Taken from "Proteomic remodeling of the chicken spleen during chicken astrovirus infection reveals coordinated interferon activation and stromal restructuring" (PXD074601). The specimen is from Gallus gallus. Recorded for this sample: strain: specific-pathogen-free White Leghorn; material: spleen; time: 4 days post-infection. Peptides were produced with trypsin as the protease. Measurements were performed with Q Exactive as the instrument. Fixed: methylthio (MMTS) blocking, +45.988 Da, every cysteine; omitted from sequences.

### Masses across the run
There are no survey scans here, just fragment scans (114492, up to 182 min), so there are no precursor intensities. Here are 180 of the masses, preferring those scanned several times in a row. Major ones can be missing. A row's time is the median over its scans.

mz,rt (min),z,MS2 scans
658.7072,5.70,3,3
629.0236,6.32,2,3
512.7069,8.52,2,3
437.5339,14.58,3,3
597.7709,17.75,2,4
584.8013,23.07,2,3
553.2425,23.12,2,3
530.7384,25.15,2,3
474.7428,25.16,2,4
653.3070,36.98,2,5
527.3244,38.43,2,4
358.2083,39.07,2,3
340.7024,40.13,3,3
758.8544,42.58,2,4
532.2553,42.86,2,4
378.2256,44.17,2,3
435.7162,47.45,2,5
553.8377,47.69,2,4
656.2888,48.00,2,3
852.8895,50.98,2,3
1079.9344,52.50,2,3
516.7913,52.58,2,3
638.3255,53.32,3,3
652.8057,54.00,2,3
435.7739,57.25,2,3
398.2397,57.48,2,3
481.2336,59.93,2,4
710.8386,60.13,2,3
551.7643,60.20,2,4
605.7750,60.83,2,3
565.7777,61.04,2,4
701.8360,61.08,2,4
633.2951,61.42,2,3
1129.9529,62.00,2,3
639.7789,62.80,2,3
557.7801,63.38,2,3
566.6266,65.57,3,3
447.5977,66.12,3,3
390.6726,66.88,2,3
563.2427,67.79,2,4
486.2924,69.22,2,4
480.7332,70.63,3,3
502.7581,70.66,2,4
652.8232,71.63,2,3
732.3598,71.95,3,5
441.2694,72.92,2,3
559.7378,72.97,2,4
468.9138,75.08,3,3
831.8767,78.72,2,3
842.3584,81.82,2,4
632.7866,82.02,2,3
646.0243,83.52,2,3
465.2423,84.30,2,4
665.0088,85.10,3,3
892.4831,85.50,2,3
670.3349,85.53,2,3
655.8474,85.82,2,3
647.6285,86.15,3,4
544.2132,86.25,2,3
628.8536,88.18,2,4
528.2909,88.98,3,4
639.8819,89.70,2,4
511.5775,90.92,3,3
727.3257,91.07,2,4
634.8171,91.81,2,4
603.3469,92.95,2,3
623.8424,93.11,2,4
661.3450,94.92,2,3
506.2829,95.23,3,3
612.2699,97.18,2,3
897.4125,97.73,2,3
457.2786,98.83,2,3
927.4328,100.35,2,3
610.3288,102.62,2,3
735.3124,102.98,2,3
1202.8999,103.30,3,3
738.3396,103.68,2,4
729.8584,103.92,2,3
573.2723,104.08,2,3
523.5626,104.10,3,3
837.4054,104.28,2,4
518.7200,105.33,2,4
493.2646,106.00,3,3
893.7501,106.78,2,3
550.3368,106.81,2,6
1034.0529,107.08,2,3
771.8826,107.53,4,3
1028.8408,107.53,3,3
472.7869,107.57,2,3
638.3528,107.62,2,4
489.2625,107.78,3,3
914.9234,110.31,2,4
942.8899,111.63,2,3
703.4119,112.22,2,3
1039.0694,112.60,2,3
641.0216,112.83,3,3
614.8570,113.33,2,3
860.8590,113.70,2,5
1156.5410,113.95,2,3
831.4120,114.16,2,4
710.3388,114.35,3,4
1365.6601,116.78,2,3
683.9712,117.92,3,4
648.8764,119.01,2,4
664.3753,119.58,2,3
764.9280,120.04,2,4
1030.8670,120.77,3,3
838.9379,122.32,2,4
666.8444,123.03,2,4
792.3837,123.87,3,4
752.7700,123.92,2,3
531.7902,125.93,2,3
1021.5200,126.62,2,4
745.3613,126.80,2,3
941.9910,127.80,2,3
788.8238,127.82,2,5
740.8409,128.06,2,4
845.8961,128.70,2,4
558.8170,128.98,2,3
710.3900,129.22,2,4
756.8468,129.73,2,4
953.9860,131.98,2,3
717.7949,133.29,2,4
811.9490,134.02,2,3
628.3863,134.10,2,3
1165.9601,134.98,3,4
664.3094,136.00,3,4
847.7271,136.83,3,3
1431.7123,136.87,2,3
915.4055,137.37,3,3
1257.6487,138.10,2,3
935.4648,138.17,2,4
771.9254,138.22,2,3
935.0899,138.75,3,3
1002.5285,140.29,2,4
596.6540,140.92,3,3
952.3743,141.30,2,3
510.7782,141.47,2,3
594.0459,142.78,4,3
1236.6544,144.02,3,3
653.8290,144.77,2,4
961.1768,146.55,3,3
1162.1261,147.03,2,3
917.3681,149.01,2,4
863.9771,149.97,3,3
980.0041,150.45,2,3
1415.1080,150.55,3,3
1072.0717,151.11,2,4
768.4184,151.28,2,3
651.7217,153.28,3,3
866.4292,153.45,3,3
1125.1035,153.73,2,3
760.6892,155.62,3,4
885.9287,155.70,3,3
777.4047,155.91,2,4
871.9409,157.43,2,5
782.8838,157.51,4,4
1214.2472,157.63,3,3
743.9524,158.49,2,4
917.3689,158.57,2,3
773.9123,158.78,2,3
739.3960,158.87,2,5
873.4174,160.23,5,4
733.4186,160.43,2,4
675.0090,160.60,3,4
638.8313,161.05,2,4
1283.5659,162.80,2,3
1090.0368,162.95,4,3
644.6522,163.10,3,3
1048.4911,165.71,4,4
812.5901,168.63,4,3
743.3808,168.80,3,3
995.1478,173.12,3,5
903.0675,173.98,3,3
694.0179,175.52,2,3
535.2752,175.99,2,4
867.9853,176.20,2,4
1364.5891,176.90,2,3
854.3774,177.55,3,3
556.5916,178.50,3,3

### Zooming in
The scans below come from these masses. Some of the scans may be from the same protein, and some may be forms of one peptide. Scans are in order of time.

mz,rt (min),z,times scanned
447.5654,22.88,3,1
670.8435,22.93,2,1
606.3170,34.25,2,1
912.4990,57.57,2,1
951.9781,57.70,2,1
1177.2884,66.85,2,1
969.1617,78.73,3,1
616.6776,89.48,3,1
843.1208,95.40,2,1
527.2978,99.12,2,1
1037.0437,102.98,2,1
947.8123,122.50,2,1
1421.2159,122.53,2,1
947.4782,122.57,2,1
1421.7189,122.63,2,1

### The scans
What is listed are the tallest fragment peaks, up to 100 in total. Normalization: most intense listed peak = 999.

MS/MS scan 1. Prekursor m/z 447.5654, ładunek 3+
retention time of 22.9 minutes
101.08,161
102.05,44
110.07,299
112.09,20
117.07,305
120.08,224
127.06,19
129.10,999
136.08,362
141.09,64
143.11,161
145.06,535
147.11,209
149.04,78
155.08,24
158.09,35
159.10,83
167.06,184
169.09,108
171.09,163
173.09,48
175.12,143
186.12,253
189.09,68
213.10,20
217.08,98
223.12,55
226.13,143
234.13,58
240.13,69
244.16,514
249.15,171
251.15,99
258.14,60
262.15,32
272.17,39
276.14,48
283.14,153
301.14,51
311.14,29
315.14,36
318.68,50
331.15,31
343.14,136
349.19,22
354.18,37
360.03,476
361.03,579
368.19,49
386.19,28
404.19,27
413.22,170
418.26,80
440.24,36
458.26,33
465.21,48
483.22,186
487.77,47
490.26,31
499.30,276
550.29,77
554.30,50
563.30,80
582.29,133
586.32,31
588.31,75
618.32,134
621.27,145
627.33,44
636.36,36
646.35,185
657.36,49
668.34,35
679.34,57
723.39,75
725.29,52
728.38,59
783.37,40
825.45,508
Assignments: 145.06 b2, 825.45 y8, 117.07 a2, 413.22 y8 2+, 618.32 y13-H2O 2+, 563.30 y11 2+, 728.38 y7, 554.30 y11-H2O 2+, 657.36 y6, 627.33 y13 2+, 440.24 y4-H2O, 458.26 y4, 586.32 y5
Rank 1: SGADGKPAAQDVPK
Conf.: 99%
Protein: High molecular mass nuclear antigen (O57580)

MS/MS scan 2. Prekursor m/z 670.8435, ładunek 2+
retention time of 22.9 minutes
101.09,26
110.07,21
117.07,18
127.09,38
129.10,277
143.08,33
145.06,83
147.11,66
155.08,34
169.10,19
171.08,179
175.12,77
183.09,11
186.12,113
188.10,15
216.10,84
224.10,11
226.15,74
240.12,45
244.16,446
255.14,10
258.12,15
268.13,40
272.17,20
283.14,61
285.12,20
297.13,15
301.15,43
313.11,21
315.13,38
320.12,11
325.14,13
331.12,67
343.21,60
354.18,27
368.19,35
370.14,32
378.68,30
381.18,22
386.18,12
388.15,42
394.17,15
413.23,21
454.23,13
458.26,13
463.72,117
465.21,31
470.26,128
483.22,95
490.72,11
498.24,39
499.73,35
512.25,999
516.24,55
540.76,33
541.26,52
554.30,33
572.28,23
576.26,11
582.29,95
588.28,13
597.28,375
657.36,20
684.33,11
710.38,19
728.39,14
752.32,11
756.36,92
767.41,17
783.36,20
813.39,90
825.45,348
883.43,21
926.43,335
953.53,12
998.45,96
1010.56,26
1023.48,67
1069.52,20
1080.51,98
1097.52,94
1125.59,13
Same neutral mass as scan 1, in a different charge state and at about the same time. Recurring here: that scan's b2, y4, y6, y7, y8 and y8 2+.
Assignments: 825.45 y8, 129.10 y1-H2O, 998.45 b11, 582.29 int(PAAQDV), 483.22 int(PAAQD), 1097.52 b12, 216.10 b3, 145.06 b2, 331.12 b4, 147.11 y1, 516.24 b6, 388.15 b5, 498.24 b6-H2O, 499.73 b11 2+, 368.19 int(PAAQ), 554.30 y11-H2O 2+, 540.76 b12-NH3 2+, 1010.56 y10, 313.11 b4-H2O, 883.43 b10, 413.23 y8 2+, 657.36 y6, 710.38 y7-H2O, 117.07 a2, 188.10 a3, 728.39 y7, 458.26 y4, 1125.59 y11, 490.72 b11-H2O 2+, 684.33 b8
Rank 1: SGADGKPAAQDVPK
Conf.: 99%
Protein: High molecular mass nuclear antigen (O57580)

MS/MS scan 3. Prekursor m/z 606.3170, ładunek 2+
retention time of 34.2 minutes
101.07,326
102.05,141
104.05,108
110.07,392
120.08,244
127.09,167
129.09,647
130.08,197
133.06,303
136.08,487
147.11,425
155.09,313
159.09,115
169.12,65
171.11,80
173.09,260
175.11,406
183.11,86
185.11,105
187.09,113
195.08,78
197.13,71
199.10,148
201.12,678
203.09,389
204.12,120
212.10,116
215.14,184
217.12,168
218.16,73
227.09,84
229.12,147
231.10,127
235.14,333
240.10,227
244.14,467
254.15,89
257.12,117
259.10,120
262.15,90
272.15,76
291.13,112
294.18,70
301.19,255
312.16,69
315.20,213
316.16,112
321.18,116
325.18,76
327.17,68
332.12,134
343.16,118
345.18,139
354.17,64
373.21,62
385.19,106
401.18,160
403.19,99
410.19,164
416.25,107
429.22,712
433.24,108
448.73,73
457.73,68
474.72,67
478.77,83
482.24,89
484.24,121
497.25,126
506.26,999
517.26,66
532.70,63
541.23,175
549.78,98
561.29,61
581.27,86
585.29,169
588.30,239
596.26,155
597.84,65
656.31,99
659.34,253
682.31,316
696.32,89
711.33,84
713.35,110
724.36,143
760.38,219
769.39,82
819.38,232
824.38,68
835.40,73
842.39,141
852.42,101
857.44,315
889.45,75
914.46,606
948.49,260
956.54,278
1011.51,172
Assignments: 506.26 y11 2+, 429.22 y9 2+, 201.12 b2, 914.46 y10, 147.11 y1, 857.44 y9, 301.19 y3, 659.34 y7, 588.30 y6, 760.38 y8, 1011.51 y11, 497.25 y11-H2O 2+, 549.78 y12 2+, 448.73 y10-H2O 2+, 457.73 y10 2+, 517.26 y5
Rank 1: LSPGPTAATDGPK
Conf.: 99%
Protein: High molecular mass nuclear antigen (O57580)
Probably co-isolated: EELEQTYSSK, 2+, precursor 607.28. Ions: 321.18 y3, 484.24 y4, 585.29 y5, 713.35 y6, 842.39 y7

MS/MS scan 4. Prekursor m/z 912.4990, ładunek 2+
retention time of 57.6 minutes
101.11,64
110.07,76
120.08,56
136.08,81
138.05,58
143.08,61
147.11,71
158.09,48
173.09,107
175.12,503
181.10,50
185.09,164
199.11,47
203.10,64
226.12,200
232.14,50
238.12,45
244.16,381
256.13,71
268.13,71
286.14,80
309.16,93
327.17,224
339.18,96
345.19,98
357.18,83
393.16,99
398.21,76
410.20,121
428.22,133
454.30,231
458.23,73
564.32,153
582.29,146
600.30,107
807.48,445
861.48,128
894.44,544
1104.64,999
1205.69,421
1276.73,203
Assignments: 1104.64 y10, 807.48 y7, 1205.69 y11, 327.17 b4-H2O, 1276.73 y12, 185.09 int(TT-H2O), 564.32 int(PQQPI), 428.22 b5-H2O, 600.30 b7-H2O, 173.09 int(AT), 147.11 y1, 203.10 int(TT), 143.08 b2, 181.10 int(TP-H2O), 199.11 int(TP)
Rank 1: AATTTTATPVTPQQPIPK at M+1
Conf.: 90%
Protein: High molecular mass nuclear antigen (O57580)

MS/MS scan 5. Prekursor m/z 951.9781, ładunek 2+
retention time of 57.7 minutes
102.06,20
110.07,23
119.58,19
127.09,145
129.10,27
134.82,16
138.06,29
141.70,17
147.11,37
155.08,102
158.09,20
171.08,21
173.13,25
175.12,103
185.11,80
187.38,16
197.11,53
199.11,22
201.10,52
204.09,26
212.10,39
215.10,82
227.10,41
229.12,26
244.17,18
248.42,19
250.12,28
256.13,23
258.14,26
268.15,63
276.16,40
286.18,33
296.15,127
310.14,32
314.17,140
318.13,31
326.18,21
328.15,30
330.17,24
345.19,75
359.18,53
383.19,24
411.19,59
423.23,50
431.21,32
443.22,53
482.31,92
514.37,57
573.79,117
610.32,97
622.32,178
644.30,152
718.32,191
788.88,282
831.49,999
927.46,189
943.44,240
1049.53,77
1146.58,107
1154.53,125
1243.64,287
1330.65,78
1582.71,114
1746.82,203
Assignments: 1243.64 y13, 622.32 y13 2+, 573.79 y12 2+, 1146.58 y12, 610.32 y6, 1330.65 y14, 1049.53 y11, 212.10 b3-H2O, 147.11 y1, 129.10 y1-H2O, 102.06 imm(E), 244.17 y2
Rank 1: ASAELTSPPPASPSPPDGPK
Conf.: 85%
Next best: anything else [15%]
Protein: High molecular mass nuclear antigen (O57580)

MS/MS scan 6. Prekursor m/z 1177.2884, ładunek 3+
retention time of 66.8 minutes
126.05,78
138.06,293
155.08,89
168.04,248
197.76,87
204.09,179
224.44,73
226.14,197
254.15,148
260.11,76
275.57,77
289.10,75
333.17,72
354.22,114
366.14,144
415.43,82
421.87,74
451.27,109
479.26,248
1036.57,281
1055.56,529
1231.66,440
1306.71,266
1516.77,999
Assignments: 1516.77 b16, 1055.56 y20 2+, 1306.71 y12, 479.26 b6-H2O, 254.15 int(PGV), 354.22 int(PQK), 155.08 int(PG)
Rank 1: AATPGVPNAATDPQKPPPTPQSVPSAVTEPKPQPR at M+1
Conf.: 60%
Next best: anything else [40%]
Protein: High molecular mass nuclear antigen (O57580), if the peptide is right

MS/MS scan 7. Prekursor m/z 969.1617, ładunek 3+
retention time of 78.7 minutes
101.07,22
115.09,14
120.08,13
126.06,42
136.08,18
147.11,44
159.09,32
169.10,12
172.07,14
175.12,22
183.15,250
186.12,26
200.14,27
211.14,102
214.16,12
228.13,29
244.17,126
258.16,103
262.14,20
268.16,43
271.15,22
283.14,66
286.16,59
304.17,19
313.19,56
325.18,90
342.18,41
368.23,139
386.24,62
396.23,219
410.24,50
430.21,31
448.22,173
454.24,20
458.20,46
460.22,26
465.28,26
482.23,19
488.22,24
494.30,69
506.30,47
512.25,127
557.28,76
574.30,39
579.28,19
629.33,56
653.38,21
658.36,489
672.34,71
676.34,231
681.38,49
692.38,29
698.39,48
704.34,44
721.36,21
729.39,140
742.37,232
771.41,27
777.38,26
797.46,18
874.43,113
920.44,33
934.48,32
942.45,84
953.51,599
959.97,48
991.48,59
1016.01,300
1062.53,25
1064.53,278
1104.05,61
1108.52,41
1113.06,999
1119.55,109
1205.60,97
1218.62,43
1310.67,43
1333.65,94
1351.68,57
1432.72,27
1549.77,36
Assignments: 1113.06 y23 2+, 1016.01 y21 2+, 1064.53 y22 2+, 676.34 y14 2+, 396.23 int(PIGGA), 368.23 y4-H2O, 244.17 y2, 258.16 a2, 1205.60 y26 2+, 942.45 y10, 283.14 int(GGAP), 386.24 y4, 1104.05 y23-H2O 2+, 286.16 b2, 1351.68 y14, 629.33 y7, 313.19 int(PSK), 410.24 int(PPSK), 681.38 b7, 147.11 y1, 268.16 int(PIG), 1310.67 y28 2+, 1549.77 y16, 159.09 imm(W), 228.13 int(IGG), 653.38 a7, 482.23 int(PPGTE), 579.28 int(PPPGTE)
Rank 1: WVPIGGAPPPPGTEPTPPSKPTDGADAAPK
Conf.: 90%
Protein: High molecular mass nuclear antigen (O57580)

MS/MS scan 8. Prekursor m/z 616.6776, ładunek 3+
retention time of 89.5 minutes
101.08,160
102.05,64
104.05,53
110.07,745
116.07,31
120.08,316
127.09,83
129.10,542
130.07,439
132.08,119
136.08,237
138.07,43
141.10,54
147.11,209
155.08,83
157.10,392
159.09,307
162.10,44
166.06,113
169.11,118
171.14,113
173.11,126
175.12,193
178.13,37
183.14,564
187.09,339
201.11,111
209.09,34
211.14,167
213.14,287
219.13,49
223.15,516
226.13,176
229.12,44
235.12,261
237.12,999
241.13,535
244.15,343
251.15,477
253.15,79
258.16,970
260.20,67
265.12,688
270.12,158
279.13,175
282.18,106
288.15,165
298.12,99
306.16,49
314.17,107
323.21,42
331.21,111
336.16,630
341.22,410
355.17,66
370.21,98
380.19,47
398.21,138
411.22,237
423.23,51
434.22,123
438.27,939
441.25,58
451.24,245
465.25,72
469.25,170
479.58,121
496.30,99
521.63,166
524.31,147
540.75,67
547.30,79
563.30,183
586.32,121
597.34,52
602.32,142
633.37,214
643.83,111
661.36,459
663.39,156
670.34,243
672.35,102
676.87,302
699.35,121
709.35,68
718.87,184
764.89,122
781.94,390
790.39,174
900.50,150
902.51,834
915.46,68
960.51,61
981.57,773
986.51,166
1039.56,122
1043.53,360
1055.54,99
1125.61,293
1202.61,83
Assignments: 258.16 a2, 438.27 y4, 902.51 y9, 110.07 imm(H), 341.22 y3, 781.94 y15 2+, 159.09 imm(W), 676.87 y13 2+, 411.22 int(PIAE), 147.11 y1, 521.63 y15 3+, 663.39 y6, 524.31 int(PIAEL), 1039.56 y10, 314.17 int(IAE), 282.18 int(PIA), 496.30 b4, 465.25 int(PAAPQ), 306.16 int(HPA), 380.19 int(ELH), 323.21 y3-H2O
Rank 1: WVPIAELHPAAPQPPPK
Conf.: 99%
Protein: High molecular mass nuclear antigen (O57580)

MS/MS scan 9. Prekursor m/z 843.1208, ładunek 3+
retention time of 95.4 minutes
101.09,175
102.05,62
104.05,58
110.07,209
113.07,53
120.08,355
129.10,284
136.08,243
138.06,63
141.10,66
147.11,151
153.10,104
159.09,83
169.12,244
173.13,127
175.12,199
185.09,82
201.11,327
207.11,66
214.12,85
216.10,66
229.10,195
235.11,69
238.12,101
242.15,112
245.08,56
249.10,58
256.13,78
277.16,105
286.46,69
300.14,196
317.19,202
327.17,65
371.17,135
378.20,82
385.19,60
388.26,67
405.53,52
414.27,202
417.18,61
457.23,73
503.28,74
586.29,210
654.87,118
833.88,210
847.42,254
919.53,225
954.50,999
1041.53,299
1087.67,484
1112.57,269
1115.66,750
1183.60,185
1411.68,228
Assignments: 954.50 y10, 1115.66 b11, 1041.53 y11, 1112.57 y12, 1411.68 y15, 919.53 b9, 586.29 y6, 317.19 y3, 175.12 y1, 300.14 int(PMA), 229.10 int(PM), 1183.60 y13, 371.17 int(PMAA), 173.13 a2, 238.12 int(PAS-H2O), 185.09 int(SP), 256.13 int(PAS), 327.17 int(AASP), 385.19 y8-NH3 2+, 104.05 imm(M)
Rank 1: VTPRPLPASPVPMAASPASLGPDAAR at M+1
Conf.: 90%
Protein: High molecular mass nuclear antigen (O57580)

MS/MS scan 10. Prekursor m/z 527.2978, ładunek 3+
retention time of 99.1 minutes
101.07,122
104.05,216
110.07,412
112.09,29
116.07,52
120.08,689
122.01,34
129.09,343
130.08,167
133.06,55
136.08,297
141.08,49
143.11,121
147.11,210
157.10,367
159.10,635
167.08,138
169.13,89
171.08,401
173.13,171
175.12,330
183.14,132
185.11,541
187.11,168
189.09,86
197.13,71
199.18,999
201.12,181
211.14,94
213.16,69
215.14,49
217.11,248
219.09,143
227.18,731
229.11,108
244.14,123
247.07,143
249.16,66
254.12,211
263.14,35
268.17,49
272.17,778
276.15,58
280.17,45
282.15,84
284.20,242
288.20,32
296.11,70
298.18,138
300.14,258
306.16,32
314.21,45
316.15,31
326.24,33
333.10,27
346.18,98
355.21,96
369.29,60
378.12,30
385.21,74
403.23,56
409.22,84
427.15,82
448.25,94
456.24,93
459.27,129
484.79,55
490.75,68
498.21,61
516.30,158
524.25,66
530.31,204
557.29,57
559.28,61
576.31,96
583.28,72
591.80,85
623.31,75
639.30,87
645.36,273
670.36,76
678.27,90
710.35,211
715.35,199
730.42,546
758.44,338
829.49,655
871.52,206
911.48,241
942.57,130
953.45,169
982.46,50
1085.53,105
Assignments: 199.18 a2, 227.18 b2, 110.07 imm(H), 284.20 b3, 911.48 y9, 104.05 imm(M), 147.11 y1, 715.35 y7, 201.12 y2-NH3, 1085.53 y11, 355.21 y3, 456.24 y9 2+, 591.80 y12 2+, 385.21 int(LPSS), 583.28 y12-NH3 2+, 490.75 y10-H2O 2+, 557.29 y5, 268.17 int(GLP)
Rank 1: LLGLPSSPVASAMHAK at M+1
Conf.: 99%
Protein: High molecular mass nuclear antigen (O57580)

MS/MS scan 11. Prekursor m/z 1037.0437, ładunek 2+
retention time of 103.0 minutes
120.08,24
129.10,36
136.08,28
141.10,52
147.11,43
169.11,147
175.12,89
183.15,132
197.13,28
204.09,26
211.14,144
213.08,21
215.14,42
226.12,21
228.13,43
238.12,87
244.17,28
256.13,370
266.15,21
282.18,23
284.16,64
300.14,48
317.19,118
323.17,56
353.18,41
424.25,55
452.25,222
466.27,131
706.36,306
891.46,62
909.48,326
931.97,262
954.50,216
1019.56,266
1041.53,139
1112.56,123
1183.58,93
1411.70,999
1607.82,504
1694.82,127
Assignments: 1411.70 y15, 1607.82 y17, 256.13 int(PAS), 706.36 y15 2+, 931.97 y20 2+, 452.25 int(PASPV), 954.50 y10, 211.14 b2, 1041.53 y11, 183.15 a2, 466.27 b5, 1112.56 y12, 317.19 y3, 175.12 y1, 238.12 int(PAS-H2O), 284.16 int(SPV), 300.14 int(PMA), 353.18 int(PASP), 197.13 int(PV), 282.18 int(LPA), 266.15 int(SPV-H2O)
Rank 1: PLPASPVPMAASPASLGPDAAR
Conf.: 90%
Protein: High molecular mass nuclear antigen (O57580)

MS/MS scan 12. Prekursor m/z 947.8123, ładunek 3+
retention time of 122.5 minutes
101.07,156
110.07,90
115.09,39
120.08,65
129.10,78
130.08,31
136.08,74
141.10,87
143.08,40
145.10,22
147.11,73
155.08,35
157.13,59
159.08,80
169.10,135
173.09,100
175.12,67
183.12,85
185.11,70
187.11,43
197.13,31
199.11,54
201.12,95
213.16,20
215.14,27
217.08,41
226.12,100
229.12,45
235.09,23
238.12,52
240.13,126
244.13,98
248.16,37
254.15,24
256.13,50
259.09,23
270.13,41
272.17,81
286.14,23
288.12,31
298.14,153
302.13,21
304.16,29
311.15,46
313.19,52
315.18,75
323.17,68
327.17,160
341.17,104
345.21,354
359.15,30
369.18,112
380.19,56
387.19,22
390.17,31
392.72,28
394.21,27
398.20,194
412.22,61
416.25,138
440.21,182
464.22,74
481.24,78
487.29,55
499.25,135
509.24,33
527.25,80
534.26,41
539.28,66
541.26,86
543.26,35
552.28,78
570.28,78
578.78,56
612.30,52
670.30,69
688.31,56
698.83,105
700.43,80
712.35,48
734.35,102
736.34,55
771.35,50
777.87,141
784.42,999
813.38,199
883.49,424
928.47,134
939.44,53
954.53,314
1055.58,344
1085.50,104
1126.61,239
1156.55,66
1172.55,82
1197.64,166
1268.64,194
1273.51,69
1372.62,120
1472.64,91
Assignments: 784.42 y8, 883.49 y9, 345.21 y3, 1055.58 y11, 954.53 y10, 1126.61 y12, 398.20 b5, 440.21 int(PAEAA), 1197.64 y13, 298.14 int(PAE), 416.25 y4, 169.10 int(PA), 499.25 b6, 240.13 int(PAA), 1372.62 b15, 369.18 int(PAEA), 1085.50 b12, 226.12 int(AAT-H2O), 244.13 int(AAT), 141.10 int(PA-CO), 527.25 int(PAATAD), 129.10 y1-H2O, 481.24 b6-H2O, 552.28 b7-H2O, 570.28 b7, 147.11 y1, 1156.55 b13, 412.22 int(PAATA), 380.19 b5-H2O, 487.29 y5, 199.11 int(PT), 238.12 b3-H2O, 256.13 b3, 217.08 int(TD), 143.08 int(AA), 115.09 int(AA-CO), 248.16 y2, 288.12 int(TAD), 197.13 int(VP), 359.15 int(ATAD), 286.14 int(ADV), 387.19 int(TADV), 302.13 int(TEA)
Rank 1: ASPAATADVTEAATDVTAAATAVPAEAAPTK at M+1
Conf.: 98%
Protein: High molecular mass nuclear antigen (O57580)

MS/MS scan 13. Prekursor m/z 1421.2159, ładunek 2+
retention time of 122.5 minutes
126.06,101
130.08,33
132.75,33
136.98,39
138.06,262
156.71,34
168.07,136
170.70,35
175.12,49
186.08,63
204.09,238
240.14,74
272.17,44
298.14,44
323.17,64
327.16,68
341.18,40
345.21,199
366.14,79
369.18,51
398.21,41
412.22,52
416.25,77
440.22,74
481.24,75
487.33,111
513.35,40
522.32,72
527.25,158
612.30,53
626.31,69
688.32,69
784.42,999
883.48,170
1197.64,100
Assignments: 784.42 y8, 345.21 y3, 883.48 y9, 1197.64 y13, 416.25 y4, 481.24 b6-H2O, 240.14 int(PAA), 440.22 int(PAEAA), 327.16 b4, 412.22 int(PAATA), 369.18 int(PAEA), 298.14 int(PAE), 341.18 int(PAAT)
Rank 1: ASPAATADVTEAATDVTAAATAVPAEAAPTK at M+1
Conf.: 60%
Next best: anything else [40%]
Protein: High molecular mass nuclear antigen (O57580), if the peptide is right

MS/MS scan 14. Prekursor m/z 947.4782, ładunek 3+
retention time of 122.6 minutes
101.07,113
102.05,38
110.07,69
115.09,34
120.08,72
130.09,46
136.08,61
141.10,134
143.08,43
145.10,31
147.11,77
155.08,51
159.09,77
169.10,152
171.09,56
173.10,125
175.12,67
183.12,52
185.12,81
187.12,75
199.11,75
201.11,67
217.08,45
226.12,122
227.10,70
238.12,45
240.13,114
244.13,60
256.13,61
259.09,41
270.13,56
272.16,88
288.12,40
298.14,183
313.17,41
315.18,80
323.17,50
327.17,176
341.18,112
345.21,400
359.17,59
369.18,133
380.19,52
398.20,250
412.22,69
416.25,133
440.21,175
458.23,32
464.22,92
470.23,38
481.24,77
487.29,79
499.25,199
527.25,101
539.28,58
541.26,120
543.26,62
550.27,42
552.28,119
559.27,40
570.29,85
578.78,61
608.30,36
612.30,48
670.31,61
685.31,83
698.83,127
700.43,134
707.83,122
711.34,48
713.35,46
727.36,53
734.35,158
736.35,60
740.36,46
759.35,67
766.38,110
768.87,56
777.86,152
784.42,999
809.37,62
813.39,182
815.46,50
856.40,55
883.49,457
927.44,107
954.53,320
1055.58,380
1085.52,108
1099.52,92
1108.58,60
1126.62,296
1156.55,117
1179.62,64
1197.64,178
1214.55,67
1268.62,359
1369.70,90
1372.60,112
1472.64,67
Assignments: 784.42 y8, 883.49 y9, 345.21 y3, 1055.58 y11, 954.53 y10, 1126.62 y12, 398.20 b5, 499.25 b6, 298.14 int(PAE), 1197.64 y13, 440.21 int(PAEAA), 169.10 int(PA), 141.10 int(PA-CO), 369.18 int(PAEA), 416.25 y4, 226.12 int(AAT-H2O), 552.28 b7-H2O, 1156.55 b13, 240.13 int(PAA), 341.18 int(PAAT), 1372.60 b15, 766.38 b9-H2O, 1085.52 b12, 527.25 int(PAATAD), 272.16 int(VTA), 570.29 b7, 685.31 b8, 487.29 y5, 147.11 y1, 481.24 b6-H2O, 412.22 int(PAATA), 1179.62 y13-H2O, 256.13 b3, 244.13 int(AAT), 380.19 b5-H2O, 217.08 int(TD), 238.12 b3-H2O, 143.08 int(AA), 288.12 int(TAD), 115.09 int(AA-CO)
Rank 1: ASPAATADVTEAATDVTAAATAVPAEAAPTK
Conf.: 99%
Protein: High molecular mass nuclear antigen (O57580)

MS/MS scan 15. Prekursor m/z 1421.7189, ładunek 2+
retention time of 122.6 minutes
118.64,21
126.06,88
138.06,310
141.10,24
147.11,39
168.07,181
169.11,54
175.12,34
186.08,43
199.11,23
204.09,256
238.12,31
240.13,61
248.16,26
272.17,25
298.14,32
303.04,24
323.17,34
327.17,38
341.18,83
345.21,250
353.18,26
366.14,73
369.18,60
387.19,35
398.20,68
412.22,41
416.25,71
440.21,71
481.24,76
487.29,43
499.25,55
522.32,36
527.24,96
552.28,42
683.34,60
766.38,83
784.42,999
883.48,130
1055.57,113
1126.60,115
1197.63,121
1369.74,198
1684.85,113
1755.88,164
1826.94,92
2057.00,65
Assignments: 784.42 y8, 345.21 y3, 1369.74 y15, 883.48 y9, 1197.63 y13, 1126.60 y12, 1055.57 y11, 1684.85 y18, 527.24 int(PAATAD), 1826.94 y20, 341.18 int(PAAT), 766.38 b9-H2O, 481.24 b6-H2O, 440.21 int(PAEAA), 416.25 y4, 398.20 b5, 2057.00 b23, 240.13 int(PAA), 369.18 int(PAEA), 499.25 b6, 487.29 y5, 552.28 b7-H2O, 412.22 int(PAATA), 147.11 y1, 327.17 b4, 387.19 int(TADV), 298.14 int(PAE), 238.12 b3-H2O, 248.16 y2, 199.11 int(PT)
Rank 1: ASPAATADVTEAATDVTAAATAVPAEAAPTK at M+2
Conf.: 99%
Protein: High molecular mass nuclear antigen (O57580)

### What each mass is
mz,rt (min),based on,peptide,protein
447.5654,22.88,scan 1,SGADGKPAAQDVPK,High molecular mass nuclear antigen (O57580)
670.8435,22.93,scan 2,SGADGKPAAQDVPK,High molecular mass nuclear antigen (O57580)
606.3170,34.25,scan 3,LSPGPTAATDGPK,High molecular mass nuclear antigen (O57580)
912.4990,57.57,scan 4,AATTTTATPVTPQQPIPK at M+1,High molecular mass nuclear antigen (O57580)
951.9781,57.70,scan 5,ASAELTSPPPASPSPPDGPK,High molecular mass nuclear antigen (O57580)
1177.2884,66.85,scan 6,AATPGVPNAATDPQKPPPTPQSVPSAVTEPKPQPR at M+1 (uncertain),"High molecular mass nuclear antigen (O57580), if the peptide is right"
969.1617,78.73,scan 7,WVPIGGAPPPPGTEPTPPSKPTDGADAAPK,High molecular mass nuclear antigen (O57580)
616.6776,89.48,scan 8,WVPIAELHPAAPQPPPK,High molecular mass nuclear antigen (O57580)
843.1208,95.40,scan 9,VTPRPLPASPVPMAASPASLGPDAAR at M+1,High molecular mass nuclear antigen (O57580)
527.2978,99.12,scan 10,LLGLPSSPVASAMHAK at M+1,High molecular mass nuclear antigen (O57580)
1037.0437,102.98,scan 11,PLPASPVPMAASPASLGPDAAR,High molecular mass nuclear antigen (O57580)
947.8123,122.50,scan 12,ASPAATADVTEAATDVTAAATAVPAEAAPTK at M+1,High molecular mass nuclear antigen (O57580)
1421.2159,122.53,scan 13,ASPAATADVTEAATDVTAAATAVPAEAAPTK at M+1 (uncertain),"High molecular mass nuclear antigen (O57580), if the peptide is right"
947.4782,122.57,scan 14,ASPAATADVTEAATDVTAAATAVPAEAAPTK,High molecular mass nuclear antigen (O57580)
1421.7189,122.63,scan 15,ASPAATADVTEAATDVTAAATAVPAEAAPTK at M+2,High molecular mass nuclear antigen (O57580)

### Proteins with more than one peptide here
- Scans 1, 2, 3, 4, 5, 7, 8, 9, 10, 11, 12, 14 and 15: 10 peptides of High molecular mass nuclear antigen (O57580). These scans cover residues 35-101, 147-160, 469-486, 625-666 and 990-1033 of its 1151 residues. Scans 6 and 13 may belong here too.